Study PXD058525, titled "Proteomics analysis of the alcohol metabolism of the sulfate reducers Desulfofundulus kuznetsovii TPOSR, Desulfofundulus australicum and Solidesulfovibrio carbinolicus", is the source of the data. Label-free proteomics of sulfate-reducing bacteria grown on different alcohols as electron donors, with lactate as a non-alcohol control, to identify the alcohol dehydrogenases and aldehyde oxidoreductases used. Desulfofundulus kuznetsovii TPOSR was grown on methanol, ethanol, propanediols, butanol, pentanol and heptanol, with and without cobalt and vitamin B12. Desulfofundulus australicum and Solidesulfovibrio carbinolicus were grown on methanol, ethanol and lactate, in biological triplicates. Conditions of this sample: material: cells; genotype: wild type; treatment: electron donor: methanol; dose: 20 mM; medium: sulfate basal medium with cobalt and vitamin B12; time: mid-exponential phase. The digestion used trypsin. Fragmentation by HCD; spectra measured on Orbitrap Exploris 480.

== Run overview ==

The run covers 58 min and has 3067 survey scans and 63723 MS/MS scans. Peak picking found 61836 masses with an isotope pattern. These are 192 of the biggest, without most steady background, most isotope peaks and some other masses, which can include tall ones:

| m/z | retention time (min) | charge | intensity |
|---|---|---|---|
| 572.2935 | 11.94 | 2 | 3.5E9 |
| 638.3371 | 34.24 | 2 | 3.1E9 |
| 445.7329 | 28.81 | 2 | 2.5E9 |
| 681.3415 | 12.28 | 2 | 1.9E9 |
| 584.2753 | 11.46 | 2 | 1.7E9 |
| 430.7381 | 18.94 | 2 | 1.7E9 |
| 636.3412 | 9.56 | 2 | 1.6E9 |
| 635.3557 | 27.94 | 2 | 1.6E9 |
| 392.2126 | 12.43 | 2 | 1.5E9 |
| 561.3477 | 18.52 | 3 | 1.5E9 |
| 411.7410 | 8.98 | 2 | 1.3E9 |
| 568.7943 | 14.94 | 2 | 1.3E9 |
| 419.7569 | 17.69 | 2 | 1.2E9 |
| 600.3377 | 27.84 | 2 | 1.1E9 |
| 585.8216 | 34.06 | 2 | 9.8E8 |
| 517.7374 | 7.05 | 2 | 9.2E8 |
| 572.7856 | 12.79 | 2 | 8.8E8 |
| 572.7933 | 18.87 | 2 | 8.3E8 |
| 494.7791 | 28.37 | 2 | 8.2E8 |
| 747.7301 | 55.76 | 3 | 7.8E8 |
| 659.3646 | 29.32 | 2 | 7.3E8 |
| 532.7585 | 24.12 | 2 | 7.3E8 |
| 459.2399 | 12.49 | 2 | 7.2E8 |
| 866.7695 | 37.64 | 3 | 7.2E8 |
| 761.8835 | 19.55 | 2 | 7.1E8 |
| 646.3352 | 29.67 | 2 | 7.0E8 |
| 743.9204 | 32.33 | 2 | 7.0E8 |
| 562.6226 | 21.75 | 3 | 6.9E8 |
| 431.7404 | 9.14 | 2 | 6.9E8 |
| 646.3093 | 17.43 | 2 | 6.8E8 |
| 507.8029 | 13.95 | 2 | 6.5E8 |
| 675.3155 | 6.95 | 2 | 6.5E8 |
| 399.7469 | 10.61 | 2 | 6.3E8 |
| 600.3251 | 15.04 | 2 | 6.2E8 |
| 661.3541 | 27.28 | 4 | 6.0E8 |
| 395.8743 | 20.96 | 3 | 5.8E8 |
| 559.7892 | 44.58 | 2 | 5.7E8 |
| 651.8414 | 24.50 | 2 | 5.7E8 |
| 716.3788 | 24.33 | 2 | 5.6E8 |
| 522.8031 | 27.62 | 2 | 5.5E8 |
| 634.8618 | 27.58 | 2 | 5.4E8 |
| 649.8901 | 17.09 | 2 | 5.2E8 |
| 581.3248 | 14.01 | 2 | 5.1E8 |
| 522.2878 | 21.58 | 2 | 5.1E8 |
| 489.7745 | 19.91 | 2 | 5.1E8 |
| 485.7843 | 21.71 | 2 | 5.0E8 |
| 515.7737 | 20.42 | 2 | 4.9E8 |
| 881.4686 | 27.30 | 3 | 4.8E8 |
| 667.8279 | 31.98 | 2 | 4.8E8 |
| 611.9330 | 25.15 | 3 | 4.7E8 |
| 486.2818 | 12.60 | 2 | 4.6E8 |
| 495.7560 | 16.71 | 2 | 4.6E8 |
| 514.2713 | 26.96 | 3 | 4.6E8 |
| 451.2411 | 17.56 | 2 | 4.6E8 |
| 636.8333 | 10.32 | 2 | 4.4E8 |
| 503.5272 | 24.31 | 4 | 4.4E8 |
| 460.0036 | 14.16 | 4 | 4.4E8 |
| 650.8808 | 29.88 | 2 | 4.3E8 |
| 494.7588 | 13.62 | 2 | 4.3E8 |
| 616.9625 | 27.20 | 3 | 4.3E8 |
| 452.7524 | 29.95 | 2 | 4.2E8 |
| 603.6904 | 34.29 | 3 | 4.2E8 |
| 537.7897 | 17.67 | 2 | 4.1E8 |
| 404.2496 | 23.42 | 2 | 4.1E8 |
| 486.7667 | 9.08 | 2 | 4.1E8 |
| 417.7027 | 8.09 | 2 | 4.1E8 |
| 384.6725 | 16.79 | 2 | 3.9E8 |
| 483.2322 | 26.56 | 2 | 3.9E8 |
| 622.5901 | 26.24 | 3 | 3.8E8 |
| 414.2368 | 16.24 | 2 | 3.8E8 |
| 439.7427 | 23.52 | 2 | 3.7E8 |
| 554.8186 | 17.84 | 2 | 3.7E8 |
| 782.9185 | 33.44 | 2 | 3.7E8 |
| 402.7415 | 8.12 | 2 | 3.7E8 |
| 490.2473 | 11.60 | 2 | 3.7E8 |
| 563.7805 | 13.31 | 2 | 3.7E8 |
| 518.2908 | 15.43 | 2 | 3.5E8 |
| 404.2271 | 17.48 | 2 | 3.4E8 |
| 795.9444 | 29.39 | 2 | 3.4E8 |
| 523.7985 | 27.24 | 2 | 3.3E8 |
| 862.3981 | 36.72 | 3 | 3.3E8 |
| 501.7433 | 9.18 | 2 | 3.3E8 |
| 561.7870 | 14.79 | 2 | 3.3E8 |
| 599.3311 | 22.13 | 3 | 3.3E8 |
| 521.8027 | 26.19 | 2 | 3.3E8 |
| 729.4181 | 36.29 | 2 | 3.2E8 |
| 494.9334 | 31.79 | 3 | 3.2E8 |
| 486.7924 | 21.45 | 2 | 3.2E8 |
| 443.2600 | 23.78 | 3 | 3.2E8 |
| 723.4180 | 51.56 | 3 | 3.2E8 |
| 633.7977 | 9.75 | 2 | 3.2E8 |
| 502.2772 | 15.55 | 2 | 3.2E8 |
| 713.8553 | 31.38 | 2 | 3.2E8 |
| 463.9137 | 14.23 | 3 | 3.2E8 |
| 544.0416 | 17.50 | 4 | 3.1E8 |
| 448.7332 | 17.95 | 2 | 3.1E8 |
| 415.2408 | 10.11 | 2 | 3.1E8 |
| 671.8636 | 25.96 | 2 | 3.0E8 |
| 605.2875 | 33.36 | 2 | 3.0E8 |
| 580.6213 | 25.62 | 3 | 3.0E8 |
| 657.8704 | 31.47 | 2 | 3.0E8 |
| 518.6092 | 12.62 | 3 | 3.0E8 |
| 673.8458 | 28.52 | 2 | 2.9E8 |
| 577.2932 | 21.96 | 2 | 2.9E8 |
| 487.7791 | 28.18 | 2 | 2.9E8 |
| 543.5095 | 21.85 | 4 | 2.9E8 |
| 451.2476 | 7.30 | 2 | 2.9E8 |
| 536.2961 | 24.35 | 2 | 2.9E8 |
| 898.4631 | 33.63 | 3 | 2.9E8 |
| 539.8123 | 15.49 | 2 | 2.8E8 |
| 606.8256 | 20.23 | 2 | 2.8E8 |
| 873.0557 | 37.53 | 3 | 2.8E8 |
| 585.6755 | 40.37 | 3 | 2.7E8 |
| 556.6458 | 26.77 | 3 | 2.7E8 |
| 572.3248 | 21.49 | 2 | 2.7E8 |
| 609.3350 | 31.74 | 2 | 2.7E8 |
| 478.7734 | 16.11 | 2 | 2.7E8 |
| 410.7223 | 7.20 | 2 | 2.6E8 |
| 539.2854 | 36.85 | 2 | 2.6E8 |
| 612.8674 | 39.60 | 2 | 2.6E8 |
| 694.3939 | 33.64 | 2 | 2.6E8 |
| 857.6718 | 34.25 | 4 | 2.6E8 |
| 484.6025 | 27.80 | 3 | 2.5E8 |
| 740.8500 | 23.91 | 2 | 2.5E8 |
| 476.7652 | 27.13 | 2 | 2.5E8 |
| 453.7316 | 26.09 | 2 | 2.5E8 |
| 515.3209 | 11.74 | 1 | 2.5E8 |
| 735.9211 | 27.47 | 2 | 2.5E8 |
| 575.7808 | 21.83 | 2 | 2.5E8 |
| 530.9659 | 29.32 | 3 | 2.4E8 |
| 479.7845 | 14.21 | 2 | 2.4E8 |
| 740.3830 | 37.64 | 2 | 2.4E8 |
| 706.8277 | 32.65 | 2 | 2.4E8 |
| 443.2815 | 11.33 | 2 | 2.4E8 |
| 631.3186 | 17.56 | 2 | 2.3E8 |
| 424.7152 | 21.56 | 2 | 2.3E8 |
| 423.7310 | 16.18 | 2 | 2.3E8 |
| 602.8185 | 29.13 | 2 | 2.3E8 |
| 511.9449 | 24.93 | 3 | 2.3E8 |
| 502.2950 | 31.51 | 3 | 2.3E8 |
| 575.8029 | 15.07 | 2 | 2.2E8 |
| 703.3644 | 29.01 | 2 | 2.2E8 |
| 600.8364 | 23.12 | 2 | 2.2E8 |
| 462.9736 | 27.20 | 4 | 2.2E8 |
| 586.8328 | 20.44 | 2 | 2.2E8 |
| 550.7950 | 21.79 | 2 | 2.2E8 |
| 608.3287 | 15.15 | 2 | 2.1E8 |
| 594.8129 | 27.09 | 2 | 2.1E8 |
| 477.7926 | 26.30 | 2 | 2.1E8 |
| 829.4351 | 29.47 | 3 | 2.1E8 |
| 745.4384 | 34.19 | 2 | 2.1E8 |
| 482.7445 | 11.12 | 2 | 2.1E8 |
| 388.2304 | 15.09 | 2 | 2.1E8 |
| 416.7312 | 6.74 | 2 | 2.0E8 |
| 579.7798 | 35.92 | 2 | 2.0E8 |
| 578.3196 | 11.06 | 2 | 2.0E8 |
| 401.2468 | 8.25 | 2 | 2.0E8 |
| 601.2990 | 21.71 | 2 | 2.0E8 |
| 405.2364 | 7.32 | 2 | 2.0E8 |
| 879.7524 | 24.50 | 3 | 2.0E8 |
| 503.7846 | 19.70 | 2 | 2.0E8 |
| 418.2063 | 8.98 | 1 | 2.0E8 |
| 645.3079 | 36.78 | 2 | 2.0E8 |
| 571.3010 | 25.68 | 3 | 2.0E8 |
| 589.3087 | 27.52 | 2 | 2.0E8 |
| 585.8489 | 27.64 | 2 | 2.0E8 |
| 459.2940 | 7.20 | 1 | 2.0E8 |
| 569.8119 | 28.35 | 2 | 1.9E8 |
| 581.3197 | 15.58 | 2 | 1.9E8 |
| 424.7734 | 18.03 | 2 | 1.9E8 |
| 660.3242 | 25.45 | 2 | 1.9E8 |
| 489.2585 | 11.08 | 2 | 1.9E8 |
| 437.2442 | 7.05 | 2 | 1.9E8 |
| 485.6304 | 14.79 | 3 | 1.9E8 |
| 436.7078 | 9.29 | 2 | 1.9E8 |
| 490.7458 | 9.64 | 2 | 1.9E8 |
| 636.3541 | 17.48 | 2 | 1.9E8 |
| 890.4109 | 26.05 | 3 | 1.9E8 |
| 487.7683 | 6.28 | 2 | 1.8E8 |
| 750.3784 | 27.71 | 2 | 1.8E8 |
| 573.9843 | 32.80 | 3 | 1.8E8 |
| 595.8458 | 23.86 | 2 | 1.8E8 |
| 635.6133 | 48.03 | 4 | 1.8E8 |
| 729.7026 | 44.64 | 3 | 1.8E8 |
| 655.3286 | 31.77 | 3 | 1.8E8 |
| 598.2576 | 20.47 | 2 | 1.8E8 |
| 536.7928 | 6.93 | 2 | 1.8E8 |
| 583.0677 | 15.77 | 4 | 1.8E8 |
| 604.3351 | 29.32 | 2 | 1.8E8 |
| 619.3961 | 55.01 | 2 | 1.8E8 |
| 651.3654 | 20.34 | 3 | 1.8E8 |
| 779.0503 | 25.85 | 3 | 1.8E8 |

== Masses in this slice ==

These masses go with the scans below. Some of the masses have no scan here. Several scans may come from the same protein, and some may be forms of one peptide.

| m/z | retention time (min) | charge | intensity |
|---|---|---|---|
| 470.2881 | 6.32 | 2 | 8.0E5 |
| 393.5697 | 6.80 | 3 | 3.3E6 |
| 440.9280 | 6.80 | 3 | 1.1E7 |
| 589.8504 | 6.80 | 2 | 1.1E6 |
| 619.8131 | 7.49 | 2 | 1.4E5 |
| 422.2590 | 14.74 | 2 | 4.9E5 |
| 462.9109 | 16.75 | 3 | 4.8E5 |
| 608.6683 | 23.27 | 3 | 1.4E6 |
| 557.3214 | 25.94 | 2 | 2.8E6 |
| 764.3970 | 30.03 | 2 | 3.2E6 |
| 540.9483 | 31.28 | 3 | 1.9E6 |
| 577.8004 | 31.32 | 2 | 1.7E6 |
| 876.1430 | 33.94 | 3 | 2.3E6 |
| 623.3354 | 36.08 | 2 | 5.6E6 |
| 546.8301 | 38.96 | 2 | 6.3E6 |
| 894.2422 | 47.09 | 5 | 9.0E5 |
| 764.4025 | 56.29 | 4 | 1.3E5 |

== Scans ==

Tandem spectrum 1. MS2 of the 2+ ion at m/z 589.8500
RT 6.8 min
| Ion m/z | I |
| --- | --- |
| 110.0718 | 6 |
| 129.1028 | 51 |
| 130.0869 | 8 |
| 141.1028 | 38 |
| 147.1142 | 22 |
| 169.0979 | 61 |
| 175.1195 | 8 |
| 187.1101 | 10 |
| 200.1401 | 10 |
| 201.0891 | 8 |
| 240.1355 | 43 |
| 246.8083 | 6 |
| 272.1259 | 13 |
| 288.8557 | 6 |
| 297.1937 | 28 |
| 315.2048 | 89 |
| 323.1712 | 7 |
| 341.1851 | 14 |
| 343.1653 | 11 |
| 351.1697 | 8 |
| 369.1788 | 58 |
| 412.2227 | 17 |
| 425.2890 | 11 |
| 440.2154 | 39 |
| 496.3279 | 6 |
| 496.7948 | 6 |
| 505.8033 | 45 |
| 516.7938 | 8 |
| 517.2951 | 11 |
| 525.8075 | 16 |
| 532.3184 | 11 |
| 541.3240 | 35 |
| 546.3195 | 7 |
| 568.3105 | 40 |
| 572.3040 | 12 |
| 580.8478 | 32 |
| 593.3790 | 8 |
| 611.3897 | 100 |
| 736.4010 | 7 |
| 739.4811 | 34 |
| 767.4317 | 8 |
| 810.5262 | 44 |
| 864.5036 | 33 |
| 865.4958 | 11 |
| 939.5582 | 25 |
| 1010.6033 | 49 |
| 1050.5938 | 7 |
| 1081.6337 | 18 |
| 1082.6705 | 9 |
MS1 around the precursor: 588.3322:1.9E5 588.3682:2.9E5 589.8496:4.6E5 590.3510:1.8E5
ID: PAAEAKPAKPAK, very high, 99%
Interpreted peaks: y1-H2O+ (129.1028) | y1-NH3+ (130.0869) | a2+ (141.1028) | y1+ (147.1142) | b2+ (169.0979) | y2-H2O+ (200.1401) | int AE (201.0891) | b3+ (240.1355) | int AAE (272.1259) | y3-H2O+ (297.1937) | y3+ (315.2048) | a4+ (341.1851) | int AAEA (343.1653) | b4-H2O+ (351.1697) | b4+ (369.1788) | a5+ (412.2227) | y4-H2O+ (425.2890) | b5+ (440.2154) | y10-H2O++ (496.7948) | y10++ (505.8033) | b11++ (516.7938) | y11-H2O++ (532.3184) | y11++ (541.3240) | b6+ (568.3105) | precursor-H2O++ (580.8478) | y6+ (611.3897) | b8+ (736.4010) | y7+ (739.4811) | y8+ (810.5262) | b9+ (864.5036) | y9+ (939.5582) | y10+ (1010.6033) | y11+ (1081.6337)

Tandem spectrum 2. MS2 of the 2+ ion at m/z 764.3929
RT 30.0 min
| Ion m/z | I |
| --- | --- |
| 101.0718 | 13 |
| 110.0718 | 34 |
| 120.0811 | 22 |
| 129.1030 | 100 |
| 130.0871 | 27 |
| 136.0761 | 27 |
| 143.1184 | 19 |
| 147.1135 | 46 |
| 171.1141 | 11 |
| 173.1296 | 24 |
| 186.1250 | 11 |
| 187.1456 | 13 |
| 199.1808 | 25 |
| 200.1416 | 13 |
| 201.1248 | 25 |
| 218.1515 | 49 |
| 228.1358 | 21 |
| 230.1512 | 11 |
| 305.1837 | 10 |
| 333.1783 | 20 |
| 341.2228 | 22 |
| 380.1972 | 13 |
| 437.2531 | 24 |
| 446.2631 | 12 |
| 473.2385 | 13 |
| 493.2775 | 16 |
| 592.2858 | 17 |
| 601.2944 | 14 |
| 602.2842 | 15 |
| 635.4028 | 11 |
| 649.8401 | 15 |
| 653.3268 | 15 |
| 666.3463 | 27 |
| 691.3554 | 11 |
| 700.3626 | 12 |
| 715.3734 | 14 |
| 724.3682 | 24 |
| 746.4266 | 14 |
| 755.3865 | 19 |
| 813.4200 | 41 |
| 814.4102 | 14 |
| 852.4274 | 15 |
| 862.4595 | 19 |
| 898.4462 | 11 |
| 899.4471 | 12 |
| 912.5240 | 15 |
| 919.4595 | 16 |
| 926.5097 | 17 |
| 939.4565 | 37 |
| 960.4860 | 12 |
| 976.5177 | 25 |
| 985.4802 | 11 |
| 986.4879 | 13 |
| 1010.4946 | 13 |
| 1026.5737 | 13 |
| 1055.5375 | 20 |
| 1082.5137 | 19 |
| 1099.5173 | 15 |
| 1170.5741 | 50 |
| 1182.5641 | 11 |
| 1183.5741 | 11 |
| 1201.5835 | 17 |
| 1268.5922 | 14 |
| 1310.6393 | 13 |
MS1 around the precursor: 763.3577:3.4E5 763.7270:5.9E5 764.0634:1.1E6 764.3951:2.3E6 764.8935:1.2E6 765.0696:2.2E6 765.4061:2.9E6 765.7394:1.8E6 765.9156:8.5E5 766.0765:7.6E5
ID: AGTKDEIFGYLDAK, very high, 99%
Interpreted peaks: a2+ (101.0718) | immonium F (120.0811) | y1-H2O+ (129.1030) | y1-NH3+ (130.0871) | immonium Y (136.0761) | y1+ (147.1135) | y2-H2O+ (200.1416) | y2-NH3+ (201.1248) | y2+ (218.1515) | int TK (230.1512) | y3+ (333.1783) | y4+ (446.2631) | b5+ (473.2385) | b6+ (602.2842) | y11++ (649.8401) | y6+ (666.3463) | y12-H2O++ (691.3554) | y12++ (700.3626) | b7+ (715.3734) | precursor-H2O++ (755.3865) | y7+ (813.4200) | b9+ (919.4595) | y8+ (926.5097) | y9+ (1055.5375) | b10+ (1082.5137) | y10+ (1170.5741) | b12+ (1310.6393)
Looks chimeric with: IINITSVVGQSGNASQANYASAK (3+, m/z 765.07): y3+ (305.1837) | b3+ (341.2228) | y6+ (653.3268) | y7+ (724.3682) | y8+ (852.4274) | y9+ (939.4565) | y10+ (1010.4946) | y13+ (1268.5922)

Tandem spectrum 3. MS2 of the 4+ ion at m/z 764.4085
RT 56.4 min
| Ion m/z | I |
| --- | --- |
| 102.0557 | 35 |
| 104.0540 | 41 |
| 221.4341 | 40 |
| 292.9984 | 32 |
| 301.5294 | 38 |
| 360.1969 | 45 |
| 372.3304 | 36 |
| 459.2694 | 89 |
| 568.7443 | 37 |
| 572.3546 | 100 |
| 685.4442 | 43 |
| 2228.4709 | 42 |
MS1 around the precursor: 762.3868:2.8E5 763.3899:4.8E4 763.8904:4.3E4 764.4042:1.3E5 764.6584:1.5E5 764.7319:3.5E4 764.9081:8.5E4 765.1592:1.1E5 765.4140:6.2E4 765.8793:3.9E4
ID: AMLVGAGEMAELAAMHLLTSGVSEILVANR, low, 60%
Interpreted peaks: immonium E (102.0557) | immonium M (104.0540) | y3+ (360.1969) | y4+ (459.2694) | y5+ (572.3546) | y6+ (685.4442)

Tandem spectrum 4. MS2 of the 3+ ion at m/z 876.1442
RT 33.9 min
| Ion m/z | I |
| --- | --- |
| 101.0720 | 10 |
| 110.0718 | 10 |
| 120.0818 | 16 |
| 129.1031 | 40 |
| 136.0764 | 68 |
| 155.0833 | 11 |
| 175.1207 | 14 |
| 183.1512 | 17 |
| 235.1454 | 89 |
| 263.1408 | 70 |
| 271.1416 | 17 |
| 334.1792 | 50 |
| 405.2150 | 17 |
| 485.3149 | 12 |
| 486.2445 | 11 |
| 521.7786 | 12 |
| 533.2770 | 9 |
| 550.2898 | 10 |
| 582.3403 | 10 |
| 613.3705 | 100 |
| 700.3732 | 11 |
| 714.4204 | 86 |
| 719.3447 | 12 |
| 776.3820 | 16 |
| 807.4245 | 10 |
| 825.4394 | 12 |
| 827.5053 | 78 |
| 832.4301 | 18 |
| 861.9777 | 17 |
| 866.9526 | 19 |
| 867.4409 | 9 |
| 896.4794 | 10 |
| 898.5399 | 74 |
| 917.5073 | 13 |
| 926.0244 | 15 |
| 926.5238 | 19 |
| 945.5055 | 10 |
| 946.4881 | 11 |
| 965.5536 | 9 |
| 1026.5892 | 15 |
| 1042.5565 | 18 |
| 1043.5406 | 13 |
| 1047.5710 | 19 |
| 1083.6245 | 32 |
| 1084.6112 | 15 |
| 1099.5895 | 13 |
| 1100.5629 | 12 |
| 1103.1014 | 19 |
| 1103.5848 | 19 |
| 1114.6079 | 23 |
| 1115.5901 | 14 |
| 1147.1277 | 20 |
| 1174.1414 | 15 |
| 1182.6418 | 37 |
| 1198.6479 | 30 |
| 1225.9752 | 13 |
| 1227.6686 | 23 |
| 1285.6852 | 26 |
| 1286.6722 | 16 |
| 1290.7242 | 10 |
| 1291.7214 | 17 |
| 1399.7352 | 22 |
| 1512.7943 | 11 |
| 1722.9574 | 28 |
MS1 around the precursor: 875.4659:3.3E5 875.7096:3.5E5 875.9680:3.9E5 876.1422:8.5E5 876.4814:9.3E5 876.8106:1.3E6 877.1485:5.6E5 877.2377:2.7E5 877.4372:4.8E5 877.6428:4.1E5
ID: YVAAQGWKPIINSN(deam)GQALTPELVR, high, 95%
Interpreted peaks: immonium Q (101.0720) | immonium Y (136.0764) | y1+ (175.1207) | a2+ (235.1454) | b2+ (263.1408) | int AAQ (271.1416) | b3+ (334.1792) | b4+ (405.2150) | b5+ (533.2770) | y5+ (613.3705) | y13++ (700.3732) | y6+ (714.4204) | b7+ (776.3820) | y7+ (827.5053) | y16++ (861.9777) | y8+ (898.5399) | y17-NH3++ (917.5073) | y17++ (926.0244) | y17++ 13C (926.5238) | y9+ (1026.5892) | y19++ (1047.5710) | y10+ (1083.6245) | y20-NH3++ (1103.1014) | b10+ (1114.6079) | y21++ (1147.1277) | y22-NH3++ (1174.1414) | y22++ (1182.6418) | y11+ (1198.6479) | y12+ (1285.6852) | y13+ (1399.7352) | y14+ (1512.7943) | y16+ (1722.9574)

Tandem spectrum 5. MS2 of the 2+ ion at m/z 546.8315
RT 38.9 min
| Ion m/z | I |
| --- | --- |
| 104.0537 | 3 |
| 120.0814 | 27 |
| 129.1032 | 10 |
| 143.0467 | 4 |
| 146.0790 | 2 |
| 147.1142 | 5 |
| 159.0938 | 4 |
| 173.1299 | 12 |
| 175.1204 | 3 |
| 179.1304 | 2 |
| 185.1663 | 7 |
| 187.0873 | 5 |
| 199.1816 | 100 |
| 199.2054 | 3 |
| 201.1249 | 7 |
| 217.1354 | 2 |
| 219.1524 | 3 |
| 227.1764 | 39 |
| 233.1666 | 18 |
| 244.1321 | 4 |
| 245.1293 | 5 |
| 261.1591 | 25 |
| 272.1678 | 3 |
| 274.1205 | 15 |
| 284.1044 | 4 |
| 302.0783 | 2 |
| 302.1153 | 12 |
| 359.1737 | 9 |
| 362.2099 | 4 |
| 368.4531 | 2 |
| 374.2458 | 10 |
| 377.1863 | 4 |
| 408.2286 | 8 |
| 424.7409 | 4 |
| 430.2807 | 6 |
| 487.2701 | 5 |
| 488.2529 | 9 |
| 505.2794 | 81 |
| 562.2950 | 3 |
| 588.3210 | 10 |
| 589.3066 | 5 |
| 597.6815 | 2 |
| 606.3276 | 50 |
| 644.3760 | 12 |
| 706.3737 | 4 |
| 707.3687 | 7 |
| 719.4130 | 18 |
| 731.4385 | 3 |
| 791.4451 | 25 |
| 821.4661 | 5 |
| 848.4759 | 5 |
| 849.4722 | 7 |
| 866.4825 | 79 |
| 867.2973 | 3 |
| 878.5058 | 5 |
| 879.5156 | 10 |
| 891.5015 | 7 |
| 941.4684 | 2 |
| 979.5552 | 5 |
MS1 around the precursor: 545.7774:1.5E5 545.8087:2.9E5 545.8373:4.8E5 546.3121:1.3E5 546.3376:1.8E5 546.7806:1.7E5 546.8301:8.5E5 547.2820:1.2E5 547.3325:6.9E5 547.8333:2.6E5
ID: LIFLTPFNK, very high, 99%
Interpreted peaks: immonium F (120.0814) | y1-H2O+ (129.1032) | y1+ (147.1142) | a2+ (199.1816) | int PF-CO (217.1354) | b2+ (227.1764) | y2-NH3+ (244.1321) | int PF (245.1293) | y2+ (261.1591) | int PFN (359.1737) | int FLT (362.2099) | b3+ (374.2458) | y3+ (408.2286) | y7-H2O++ (424.7409) | y4-H2O+ (487.2701) | y4-NH3+ (488.2529) | y4+ (505.2794) | y5-H2O+ (588.3210) | y5-NH3+ (589.3066) | y5+ (606.3276) | y6+ (719.4130) | y7-H2O+ (848.4759) | y7+ (866.4825)

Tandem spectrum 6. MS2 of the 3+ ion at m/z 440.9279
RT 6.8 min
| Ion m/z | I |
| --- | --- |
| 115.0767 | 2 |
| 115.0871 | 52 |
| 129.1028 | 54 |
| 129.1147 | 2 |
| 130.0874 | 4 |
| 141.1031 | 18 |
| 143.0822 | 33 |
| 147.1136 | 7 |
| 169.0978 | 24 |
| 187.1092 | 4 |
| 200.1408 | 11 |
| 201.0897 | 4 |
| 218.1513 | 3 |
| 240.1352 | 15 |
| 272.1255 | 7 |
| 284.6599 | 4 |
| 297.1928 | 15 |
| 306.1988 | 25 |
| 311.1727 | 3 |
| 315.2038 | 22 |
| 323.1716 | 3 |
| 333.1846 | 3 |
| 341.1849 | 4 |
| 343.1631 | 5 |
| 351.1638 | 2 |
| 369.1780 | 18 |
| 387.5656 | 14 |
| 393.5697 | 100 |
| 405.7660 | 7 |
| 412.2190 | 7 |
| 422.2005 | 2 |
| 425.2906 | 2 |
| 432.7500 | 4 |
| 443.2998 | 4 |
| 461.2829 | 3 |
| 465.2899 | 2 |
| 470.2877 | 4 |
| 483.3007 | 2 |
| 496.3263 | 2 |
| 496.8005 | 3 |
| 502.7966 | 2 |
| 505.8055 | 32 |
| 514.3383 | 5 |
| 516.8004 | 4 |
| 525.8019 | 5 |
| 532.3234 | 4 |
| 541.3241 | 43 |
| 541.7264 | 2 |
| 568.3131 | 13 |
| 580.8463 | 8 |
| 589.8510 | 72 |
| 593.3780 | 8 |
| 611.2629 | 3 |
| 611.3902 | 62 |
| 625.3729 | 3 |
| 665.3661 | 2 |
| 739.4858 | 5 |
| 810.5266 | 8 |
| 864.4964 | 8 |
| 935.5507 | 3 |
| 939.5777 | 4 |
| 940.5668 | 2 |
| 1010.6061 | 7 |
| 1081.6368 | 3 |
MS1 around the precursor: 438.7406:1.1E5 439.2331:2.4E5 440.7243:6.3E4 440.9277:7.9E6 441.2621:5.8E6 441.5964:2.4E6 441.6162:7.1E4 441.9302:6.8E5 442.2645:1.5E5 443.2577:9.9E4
Against scan 1, the neutral mass is about 142.08 Da heavier. The two peak together, so the shorter may have broken off the longer in the ion source. The peaks in common include scan 1's y3+, y6+, y7+, y8+, y10+, y10++, y11+ and y11++. Shifted by that mass: that scan's b2+ to 311.1727 (b4+ here).
ID: AAPAAEAKPAKPAK, very high, 99%
Interpreted peaks: a2+ (115.0871) | y1-H2O+ (129.1028) | y1-NH3+ (130.0874) | int AP-CO (141.1031) | b2+ (143.0822) | y1+ (147.1136) | int AP (169.0978) | y2-H2O+ (200.1408) | int AE (201.0897) | y2+ (218.1513) | b3+ (240.1352) | int AAE (272.1255) | y3-H2O+ (297.1928) | y6++ (306.1988) | b4+ (311.1727) | y3+ (315.2038) | int AAEA (343.1631) | int PAAE (369.1780) | y12+++ (393.5697) | y8++ (405.7660) | y4-H2O+ (425.2906) | y4+ (443.2998) | y9-H2O++ (461.2829) | y9++ (470.2877) | y10-H2O++ (496.8005) | y10++ (505.8055) | y5+ (514.3383) | y11-H2O++ (532.3234) | y11++ (541.3241) | int PAAEAK (568.3131) | y12-H2O++ (580.8463) | y12++ (589.8510) | y6+ (611.3902) | y13++ (625.3729) | y7+ (739.4858) | y8+ (810.5266) | y10+ (1010.6061) | y11+ (1081.6368)

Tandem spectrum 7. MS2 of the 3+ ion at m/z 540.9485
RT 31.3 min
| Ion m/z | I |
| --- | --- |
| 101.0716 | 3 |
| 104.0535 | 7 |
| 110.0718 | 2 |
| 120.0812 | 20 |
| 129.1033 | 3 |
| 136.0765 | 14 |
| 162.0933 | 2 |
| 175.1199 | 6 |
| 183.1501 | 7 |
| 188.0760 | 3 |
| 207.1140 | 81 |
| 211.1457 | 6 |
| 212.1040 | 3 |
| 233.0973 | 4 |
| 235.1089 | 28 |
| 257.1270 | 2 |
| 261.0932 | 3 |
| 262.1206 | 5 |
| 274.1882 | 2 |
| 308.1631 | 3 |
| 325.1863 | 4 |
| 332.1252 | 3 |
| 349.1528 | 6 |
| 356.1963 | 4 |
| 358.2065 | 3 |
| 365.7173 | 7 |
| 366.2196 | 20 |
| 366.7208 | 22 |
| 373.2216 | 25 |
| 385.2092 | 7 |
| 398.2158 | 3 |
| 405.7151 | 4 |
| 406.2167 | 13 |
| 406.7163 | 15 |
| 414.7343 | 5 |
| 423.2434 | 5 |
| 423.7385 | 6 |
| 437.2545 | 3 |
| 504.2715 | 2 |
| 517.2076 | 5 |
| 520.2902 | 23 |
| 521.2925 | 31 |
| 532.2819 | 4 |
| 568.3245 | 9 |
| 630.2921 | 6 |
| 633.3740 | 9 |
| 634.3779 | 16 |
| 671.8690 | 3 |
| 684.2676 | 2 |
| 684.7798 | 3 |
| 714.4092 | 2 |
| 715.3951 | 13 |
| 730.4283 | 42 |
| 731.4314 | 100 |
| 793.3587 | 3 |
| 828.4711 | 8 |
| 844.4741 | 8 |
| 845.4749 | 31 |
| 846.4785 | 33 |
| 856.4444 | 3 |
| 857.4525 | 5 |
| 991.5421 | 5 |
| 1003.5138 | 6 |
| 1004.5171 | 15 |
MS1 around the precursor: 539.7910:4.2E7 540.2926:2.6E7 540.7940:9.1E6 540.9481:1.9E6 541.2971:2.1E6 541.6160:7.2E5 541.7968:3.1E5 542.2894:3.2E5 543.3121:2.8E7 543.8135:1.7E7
ID: MEQQIYLFGLNHK, high, 90%
Interpreted peaks: immonium Q (101.0716) | immonium M (104.0535) | immonium H (110.0718) | immonium F (120.0812) | y1-H2O+ (129.1033) | immonium Y (136.0765) | a2+ (233.0973) | b2+ (261.0932) | y3+ (398.2158) | y7++ (414.7343) | b4+ (517.2076) | y5+ (568.3245) | b5+ (630.2921) | y6+ (715.3951) | b6+ (793.3587) | y7+ (828.4711) | y8+ (991.5421)
Looks chimeric with: SFNPLFPTR (2+, m/z 539.79): y1+ (175.1199) | b2+ (235.1089) | b3+ (349.1528) | y3+ (373.2216) | y4+ (520.2902) | y5+ (633.3740) | y6+ (730.4283) | y7+ (844.4741)

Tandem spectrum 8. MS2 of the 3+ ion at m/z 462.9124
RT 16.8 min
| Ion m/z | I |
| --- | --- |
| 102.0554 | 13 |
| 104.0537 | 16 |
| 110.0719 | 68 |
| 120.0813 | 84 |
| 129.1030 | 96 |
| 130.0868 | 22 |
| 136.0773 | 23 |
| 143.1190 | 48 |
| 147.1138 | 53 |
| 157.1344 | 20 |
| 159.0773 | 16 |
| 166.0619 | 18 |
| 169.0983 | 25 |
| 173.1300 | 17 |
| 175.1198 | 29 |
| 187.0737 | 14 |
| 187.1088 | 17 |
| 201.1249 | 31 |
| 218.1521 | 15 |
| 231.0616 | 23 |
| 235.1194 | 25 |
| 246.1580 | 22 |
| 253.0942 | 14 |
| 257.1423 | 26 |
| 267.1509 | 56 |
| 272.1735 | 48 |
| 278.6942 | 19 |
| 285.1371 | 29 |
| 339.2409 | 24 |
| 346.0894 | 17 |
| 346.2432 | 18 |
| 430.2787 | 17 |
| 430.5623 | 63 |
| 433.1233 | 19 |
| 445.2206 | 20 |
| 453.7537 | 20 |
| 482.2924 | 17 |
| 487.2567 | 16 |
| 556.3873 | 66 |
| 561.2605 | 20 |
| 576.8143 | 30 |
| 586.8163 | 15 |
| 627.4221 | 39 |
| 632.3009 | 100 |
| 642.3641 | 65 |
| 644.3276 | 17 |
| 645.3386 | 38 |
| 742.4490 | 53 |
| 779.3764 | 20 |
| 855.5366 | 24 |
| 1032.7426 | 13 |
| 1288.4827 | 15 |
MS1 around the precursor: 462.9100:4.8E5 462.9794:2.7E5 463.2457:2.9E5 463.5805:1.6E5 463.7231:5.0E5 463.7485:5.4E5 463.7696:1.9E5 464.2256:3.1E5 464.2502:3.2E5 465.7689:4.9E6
ID: VDDDSLDAPIKAK, very high, 99%
Interpreted peaks: y1-H2O+ (129.1030) | y1-NH3+ (130.0868) | y1+ (147.1138) | a2+ (187.1088) | y2-NH3+ (201.1249) | y2+ (218.1521) | y5++ (278.6942) | int PIK (339.2409) | int DDD (346.0894) | y3+ (346.2432) | int DDDS (433.1233) | y5+ (556.3873) | y11++ (586.8163) | y6+ (627.4221) | y12++ (644.3276) | y7+ (742.4490) | y8+ (855.5366)

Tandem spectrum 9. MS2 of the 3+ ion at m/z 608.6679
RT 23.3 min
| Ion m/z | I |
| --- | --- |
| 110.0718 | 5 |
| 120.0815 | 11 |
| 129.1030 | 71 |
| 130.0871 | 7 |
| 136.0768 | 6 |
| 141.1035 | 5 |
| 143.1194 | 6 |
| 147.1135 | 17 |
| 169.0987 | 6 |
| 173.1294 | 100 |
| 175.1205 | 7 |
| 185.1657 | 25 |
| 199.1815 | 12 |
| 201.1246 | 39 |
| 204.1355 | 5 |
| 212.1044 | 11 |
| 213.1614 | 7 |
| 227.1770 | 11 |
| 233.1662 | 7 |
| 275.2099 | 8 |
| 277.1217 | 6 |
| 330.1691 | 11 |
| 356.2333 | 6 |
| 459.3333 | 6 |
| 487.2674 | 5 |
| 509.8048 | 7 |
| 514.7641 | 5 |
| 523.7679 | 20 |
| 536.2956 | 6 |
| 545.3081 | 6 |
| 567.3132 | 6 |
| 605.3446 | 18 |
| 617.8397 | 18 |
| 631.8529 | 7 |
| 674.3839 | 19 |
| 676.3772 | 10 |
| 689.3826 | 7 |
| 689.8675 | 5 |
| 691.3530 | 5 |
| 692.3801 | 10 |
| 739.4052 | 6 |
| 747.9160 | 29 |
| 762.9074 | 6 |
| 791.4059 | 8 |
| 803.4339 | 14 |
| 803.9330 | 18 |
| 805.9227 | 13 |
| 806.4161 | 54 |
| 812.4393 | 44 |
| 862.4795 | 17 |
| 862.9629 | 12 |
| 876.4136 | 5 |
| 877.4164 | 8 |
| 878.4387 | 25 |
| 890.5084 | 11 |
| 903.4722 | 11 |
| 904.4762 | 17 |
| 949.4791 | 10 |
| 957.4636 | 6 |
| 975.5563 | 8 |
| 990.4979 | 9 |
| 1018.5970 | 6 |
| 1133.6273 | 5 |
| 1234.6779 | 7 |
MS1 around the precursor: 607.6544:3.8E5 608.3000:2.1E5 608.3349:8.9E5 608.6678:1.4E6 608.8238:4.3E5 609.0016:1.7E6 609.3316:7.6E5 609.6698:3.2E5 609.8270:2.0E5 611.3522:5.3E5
ID: SLEFLTDKNSTEALKK, very high, 99%
Interpreted peaks: immonium F (120.0815) | y1-H2O+ (129.1030) | y1-NH3+ (130.0871) | y1+ (147.1135) | a2+ (173.1294) | b2+ (201.1246) | y2+ (275.2099) | int EF (277.1217) | b3+ (330.1691) | y4+ (459.3333) | y9++ (509.8048) | y10++ (567.3132) | y11++ (617.8397) | y12++ (674.3839) | y13-NH3++ (739.4052) | y13++ (747.9160) | y14-H2O++ (803.4339) | y14-NH3++ (803.9330) | y14++ (812.4393) | y8+ (890.5084) | y9+ (1018.5970) | y10+ (1133.6273) | y11+ (1234.6779)
Looks chimeric with: GGKLGLFGGAGVGK (2+, m/z 609.36): y2+ (204.1355) | b4+ (356.2333) | y7+ (545.3081) | y8+ (692.3801) | y10+ (862.4795)

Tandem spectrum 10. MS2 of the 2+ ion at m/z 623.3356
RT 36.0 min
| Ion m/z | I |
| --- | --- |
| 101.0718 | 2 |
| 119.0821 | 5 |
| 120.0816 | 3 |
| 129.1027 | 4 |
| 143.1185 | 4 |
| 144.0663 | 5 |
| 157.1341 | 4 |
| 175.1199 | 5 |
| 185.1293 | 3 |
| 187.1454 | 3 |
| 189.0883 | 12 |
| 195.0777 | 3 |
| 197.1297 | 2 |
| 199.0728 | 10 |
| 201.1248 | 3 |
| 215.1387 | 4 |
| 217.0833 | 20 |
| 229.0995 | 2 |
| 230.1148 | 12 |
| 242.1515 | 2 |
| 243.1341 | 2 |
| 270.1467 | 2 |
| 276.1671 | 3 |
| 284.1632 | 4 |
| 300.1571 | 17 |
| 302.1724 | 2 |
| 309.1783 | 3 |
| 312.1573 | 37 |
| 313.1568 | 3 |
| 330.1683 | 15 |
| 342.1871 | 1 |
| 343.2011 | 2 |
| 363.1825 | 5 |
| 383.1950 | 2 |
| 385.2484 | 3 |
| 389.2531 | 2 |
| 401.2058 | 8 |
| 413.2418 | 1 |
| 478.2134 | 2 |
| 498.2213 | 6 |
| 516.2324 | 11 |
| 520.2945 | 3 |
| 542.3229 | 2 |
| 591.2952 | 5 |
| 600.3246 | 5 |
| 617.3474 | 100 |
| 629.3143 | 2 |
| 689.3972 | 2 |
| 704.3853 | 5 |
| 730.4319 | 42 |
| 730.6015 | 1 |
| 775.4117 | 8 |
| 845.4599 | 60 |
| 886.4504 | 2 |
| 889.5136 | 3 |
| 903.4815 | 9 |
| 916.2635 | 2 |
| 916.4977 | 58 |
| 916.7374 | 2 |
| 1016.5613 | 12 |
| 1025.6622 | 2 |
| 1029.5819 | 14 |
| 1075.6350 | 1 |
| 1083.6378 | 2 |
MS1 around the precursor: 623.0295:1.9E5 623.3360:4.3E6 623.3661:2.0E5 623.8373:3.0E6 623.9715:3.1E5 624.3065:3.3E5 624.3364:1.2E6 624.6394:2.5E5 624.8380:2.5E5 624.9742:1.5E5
ID: DTLADIPMLTR, very high, 99%
Interpreted peaks: int LA-CO (157.1341) | y1+ (175.1199) | int LA (185.1293) | int TL-CO (187.1454) | a2+ (189.0883) | int TL-H2O (197.1297) | b2-H2O+ (199.0728) | int TL (215.1387) | b2+ (217.0833) | int PM (229.0995) | y2+ (276.1671) | int LAD (300.1571) | a3+ (302.1724) | y5++ (309.1783) | b3-H2O+ (312.1573) | b3+ (330.1683) | int IPM (342.1871) | b4-H2O+ (383.1950) | y3+ (389.2531) | b4+ (401.2058) | int LADI (413.2418) | b5-H2O+ (498.2213) | b5+ (516.2324) | y4+ (520.2945) | y5-NH3+ (600.3246) | y5+ (617.3474) | b6+ (629.3143) | y6+ (730.4319) | y7+ (845.4599) | y8+ (916.4977) | y9+ (1029.5819)

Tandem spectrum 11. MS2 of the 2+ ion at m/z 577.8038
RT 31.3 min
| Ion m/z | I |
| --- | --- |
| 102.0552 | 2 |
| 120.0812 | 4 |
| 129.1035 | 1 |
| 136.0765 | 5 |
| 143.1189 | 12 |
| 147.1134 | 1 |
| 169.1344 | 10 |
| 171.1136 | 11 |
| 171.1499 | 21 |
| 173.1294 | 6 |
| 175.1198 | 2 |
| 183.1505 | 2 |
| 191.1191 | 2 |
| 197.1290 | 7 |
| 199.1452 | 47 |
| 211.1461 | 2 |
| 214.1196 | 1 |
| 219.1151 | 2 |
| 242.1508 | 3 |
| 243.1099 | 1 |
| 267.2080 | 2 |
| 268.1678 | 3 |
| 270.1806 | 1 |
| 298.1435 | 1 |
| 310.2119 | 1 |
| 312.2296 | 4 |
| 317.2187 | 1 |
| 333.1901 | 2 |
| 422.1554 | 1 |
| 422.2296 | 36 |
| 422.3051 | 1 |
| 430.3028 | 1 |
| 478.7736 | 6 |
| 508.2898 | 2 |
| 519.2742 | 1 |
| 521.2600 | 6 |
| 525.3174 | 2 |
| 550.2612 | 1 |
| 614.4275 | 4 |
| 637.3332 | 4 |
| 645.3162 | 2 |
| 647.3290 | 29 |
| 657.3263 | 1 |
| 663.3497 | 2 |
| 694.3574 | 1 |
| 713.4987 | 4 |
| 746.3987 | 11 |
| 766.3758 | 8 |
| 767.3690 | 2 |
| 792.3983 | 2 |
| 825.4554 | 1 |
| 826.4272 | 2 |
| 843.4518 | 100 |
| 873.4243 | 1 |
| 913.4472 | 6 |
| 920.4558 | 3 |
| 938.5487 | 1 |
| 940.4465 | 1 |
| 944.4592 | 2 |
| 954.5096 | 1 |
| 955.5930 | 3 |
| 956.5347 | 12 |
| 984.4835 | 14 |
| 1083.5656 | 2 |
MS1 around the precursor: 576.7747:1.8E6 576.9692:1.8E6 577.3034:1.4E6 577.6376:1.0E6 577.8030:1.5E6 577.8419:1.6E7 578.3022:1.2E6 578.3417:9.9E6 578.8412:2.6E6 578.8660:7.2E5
ID: AVAFEEFVSR, high, 90%
Interpreted peaks: immonium E (102.0552) | immonium F (120.0812) | a2+ (143.1189) | b2+ (171.1136) | y1+ (175.1198) | b3+ (242.1508) | y4+ (508.2898) | y5+ (637.3332) | y6+ (766.3758) | y7+ (913.4472) | y8+ (984.4835)
Looks chimeric with: VVIPVAGWGTR (2+, m/z 577.84): b2+ (199.1452) | b3+ (312.2296) | y3+ (333.1901) | y6+ (647.3290) | y7+ (746.3987) | y8+ (843.4518) | y9+ (956.5347)

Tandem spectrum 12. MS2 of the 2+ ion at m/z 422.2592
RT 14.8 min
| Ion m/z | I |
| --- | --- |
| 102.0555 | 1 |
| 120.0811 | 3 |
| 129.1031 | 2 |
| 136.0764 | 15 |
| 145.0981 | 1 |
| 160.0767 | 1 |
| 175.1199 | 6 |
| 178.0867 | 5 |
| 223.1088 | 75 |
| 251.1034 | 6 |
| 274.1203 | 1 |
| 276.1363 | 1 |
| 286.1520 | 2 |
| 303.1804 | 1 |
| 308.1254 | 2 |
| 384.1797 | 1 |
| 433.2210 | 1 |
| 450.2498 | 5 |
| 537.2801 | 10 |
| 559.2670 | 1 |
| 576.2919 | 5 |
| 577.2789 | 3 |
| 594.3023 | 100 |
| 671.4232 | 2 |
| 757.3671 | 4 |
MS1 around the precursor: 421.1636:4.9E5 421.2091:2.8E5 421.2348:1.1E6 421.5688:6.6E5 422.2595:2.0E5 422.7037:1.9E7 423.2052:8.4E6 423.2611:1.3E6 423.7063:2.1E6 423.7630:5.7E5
ID: TAGVIINR, high, 90%
Interpreted peaks: a2+ (145.0981) | y1+ (175.1199) | y6+ (671.4232)
Looks chimeric with: SYGSFQR (2+, m/z 422.70): b2+ (251.1034) | b3+ (308.1254) | y4+ (537.2801) | y5+ (594.3023) | y6+ (757.3671)

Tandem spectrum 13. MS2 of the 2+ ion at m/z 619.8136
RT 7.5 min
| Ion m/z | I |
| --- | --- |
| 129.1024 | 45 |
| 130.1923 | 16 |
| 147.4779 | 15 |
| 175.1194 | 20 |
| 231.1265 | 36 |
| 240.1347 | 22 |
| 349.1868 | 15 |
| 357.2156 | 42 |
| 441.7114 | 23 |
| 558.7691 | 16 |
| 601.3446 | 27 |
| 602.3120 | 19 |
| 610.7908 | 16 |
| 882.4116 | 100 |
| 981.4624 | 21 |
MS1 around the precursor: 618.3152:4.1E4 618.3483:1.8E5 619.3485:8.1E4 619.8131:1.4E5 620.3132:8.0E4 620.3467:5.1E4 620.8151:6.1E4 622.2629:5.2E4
ID: EKVPTDAHADR, moderate, 80%
Interpreted peaks: y1+ (175.1194) | b2-H2O+ (240.1347) | b3+ (357.2156) | y8++ (441.7114) | y8+ (882.4116) | y9+ (981.4624)

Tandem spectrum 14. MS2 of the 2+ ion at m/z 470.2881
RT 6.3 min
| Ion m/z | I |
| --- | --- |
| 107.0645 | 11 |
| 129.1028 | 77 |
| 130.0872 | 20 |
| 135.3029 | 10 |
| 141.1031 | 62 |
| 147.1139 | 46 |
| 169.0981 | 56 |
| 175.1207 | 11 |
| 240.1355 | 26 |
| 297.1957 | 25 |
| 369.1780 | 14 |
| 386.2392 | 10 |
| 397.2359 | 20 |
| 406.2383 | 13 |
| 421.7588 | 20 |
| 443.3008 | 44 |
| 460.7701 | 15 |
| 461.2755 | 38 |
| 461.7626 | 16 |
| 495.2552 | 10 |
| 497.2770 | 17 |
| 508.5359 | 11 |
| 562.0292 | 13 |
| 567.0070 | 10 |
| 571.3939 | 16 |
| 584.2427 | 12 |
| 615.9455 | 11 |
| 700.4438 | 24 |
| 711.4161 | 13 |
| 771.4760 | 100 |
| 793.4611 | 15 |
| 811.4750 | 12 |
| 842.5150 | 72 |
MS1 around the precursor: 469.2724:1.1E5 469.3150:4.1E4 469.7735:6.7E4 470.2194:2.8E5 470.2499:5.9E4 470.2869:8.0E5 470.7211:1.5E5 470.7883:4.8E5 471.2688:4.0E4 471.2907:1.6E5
ID: PAAEKPAKK, very high, 99%
Interpreted peaks: y1-H2O+ (129.1028) | y1-NH3+ (130.0872) | a2+ (141.1031) | y1+ (147.1139) | b2+ (169.0981) | b3+ (240.1355) | int KPA (297.1957) | b4+ (369.1780) | y7++ (386.2392) | b8++ (397.2359) | y8++ (421.7588) | y4+ (443.3008) | precursor-H2O++ (461.2755) | b5+ (497.2770) | y5+ (571.3939) | y6+ (700.4438) | y7+ (771.4760) | b8+ (793.4611) | y8+ (842.5150)

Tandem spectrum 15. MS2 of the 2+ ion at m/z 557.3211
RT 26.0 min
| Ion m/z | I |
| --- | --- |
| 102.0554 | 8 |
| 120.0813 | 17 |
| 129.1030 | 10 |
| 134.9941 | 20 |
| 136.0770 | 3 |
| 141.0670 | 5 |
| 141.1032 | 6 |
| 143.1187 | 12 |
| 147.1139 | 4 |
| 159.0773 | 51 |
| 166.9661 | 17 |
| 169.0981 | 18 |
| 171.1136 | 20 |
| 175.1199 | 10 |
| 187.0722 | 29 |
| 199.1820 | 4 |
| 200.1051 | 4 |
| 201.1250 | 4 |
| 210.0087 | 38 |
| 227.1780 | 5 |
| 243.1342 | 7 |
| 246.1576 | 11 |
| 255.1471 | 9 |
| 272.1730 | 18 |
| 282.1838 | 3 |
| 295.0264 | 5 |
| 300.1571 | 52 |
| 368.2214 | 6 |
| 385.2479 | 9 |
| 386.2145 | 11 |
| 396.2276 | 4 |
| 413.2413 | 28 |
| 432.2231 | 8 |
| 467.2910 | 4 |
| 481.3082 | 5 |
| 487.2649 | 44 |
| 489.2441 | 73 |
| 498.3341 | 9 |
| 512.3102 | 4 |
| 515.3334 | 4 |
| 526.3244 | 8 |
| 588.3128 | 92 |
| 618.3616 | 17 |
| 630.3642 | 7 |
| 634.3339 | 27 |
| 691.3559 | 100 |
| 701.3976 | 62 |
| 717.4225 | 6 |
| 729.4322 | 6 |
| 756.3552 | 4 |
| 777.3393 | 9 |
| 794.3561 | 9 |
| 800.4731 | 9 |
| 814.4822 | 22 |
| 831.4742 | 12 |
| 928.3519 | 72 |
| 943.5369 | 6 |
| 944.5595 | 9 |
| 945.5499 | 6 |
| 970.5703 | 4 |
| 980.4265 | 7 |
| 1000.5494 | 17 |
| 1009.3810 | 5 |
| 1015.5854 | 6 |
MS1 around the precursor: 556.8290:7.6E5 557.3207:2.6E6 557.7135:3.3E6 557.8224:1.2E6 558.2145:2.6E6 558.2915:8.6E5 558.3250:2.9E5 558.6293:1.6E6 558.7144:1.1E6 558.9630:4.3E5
ID: LGELLVGGEAR, very high, 99%
Interpreted peaks: immonium E (102.0554) | a2+ (143.1187) | b2+ (171.1136) | y1+ (175.1199) | y2+ (246.1576) | b3+ (300.1571) | a4+ (385.2479) | b4+ (413.2413) | y4+ (432.2231) | y5+ (489.2441) | a5+ (498.3341) | b5+ (526.3244) | y6+ (588.3128) | y7+ (701.3976) | y8+ (814.4822) | y10+ (1000.5494)

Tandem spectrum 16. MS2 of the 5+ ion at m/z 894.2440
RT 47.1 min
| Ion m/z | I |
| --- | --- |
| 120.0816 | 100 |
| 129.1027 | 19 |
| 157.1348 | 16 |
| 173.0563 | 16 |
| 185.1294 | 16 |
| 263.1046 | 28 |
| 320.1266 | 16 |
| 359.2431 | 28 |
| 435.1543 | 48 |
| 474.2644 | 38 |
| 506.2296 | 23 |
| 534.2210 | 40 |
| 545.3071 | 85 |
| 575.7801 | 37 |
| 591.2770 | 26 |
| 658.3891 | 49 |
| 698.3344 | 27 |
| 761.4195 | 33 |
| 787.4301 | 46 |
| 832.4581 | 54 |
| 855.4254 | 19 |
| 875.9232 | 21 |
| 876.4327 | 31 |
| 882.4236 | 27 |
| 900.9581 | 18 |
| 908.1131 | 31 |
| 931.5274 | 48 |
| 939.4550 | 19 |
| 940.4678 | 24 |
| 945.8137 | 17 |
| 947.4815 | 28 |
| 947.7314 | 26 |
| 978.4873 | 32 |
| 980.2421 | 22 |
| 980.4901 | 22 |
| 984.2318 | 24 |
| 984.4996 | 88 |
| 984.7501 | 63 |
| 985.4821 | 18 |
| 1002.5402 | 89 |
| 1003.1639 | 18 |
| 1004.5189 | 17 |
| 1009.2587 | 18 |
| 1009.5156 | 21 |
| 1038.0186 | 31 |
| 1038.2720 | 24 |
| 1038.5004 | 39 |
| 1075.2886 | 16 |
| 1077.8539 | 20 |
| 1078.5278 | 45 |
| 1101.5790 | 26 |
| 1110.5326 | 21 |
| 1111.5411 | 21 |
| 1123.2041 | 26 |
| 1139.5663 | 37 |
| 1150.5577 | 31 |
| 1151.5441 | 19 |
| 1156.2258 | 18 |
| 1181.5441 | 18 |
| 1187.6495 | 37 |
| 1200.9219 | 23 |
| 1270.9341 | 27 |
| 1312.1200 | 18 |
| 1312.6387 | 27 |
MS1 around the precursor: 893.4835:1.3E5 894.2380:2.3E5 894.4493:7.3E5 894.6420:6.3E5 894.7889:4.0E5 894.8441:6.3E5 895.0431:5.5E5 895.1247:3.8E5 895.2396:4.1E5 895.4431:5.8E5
ID: GDFDVFANGKPVDVGNLVYQLDHQENHEDLVSQEIADAIR, high, 90%
Interpreted peaks: immonium F (120.0816) | int IA-CO (157.1348) | b2+ (173.0563) | int IA (185.1294) | int DF (263.1046) | b3+ (320.1266) | y3+ (359.2431) | b4+ (435.1543) | y4+ (474.2644) | a5+ (506.2296) | b5+ (534.2210) | y5+ (545.3071) | y6+ (658.3891) | y7+ (787.4301) | y15++ (855.4254) | y23+++ (908.1131) | y24+++ (945.8137) | y9-H2O+ (984.4996) | y9-NH3+ (985.4821) | y9+ (1002.5402) | y10+ (1101.5790) | y30+++ (1139.5663) | y22++ (1312.1200)

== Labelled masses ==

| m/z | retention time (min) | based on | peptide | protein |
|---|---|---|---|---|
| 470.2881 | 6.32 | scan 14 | PAAEKPAKK | Radical SAM protein (A0A4P6HPF7) |
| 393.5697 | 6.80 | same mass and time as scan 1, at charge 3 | PAAEAKPAKPAK | Radical SAM protein (A0A4P6HPF7) |
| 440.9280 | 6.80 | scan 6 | AAPAAEAKPAKPAK | Radical SAM protein (A0A4P6HPF7) |
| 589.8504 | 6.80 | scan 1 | PAAEAKPAKPAK | Radical SAM protein (A0A4P6HPF7) |
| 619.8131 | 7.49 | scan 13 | EKVPTDAHADR (uncertain) | hemA, if the peptide is right |
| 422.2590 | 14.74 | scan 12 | TAGVIINR | hemA |
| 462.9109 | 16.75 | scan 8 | VDDDSLDAPIKAK | Flagellar protein FliL (A0A4P6HKX6) |
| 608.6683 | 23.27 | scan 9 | SLEFLTDKNSTEALKK | Flagellar protein FliL (A0A4P6HKX6) |
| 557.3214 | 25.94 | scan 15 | LGELLVGGEAR | hemA |
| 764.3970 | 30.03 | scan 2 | AGTKDEIFGYLDAK | Radical SAM protein (A0A4P6HPF7) |
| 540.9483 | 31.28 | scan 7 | MEQQIYLFGLNHK | hemA |
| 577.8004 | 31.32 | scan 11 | AVAFEEFVSR | hemA |
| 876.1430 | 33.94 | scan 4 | YVAAQGWKPIINSN(deam)GQALTPELVR | Radical SAM protein (A0A4P6HPF7) |
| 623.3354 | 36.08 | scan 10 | DTLADIPMLTR | Radical SAM protein (A0A4P6HPF7) |
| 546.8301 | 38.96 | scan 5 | LIFLTPFNK | Radical SAM protein (A0A4P6HPF7) |
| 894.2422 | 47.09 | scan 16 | GDFDVFANGKPVDVGNLVYQLDHQENHEDLVSQEIADAIR | Radical SAM protein (A0A4P6HPF7) |
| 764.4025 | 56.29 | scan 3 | AMLVGAGEMAELAAMHLLTSGVSEILVANR (uncertain) | hemA, if the peptide is right |

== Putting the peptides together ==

- Scans 1, 2, 4, 5, 6, 10, 14 and 16: 8 peptides of Radical SAM protein (C3Y92_18835, A0A4P6HPF7, Solidesulfovibrio carbinolicus). These scans cover residues 89-112, 173-183, 207-246, 275-288, 319-327, 576-589 and 593-601 of its 613 residues.
- Scans 7, 11, 12 and 15: 4 peptides of Glutamyl-tRNA reductase (hemA, A0A4P6HLU0, Solidesulfovibrio carbinolicus). These scans cover residues 1-13, 31-41, 134-141 and 231-240 of its 453 residues. Scans 3 and 13 may belong here too.
- Scans 8 and 9: 2 peptides of Flagellar protein FliL (C3Y92_11530, A0A4P6HKX6, Solidesulfovibrio carbinolicus). These scans cover residues 2-14 and 193-208 of its 234 residues.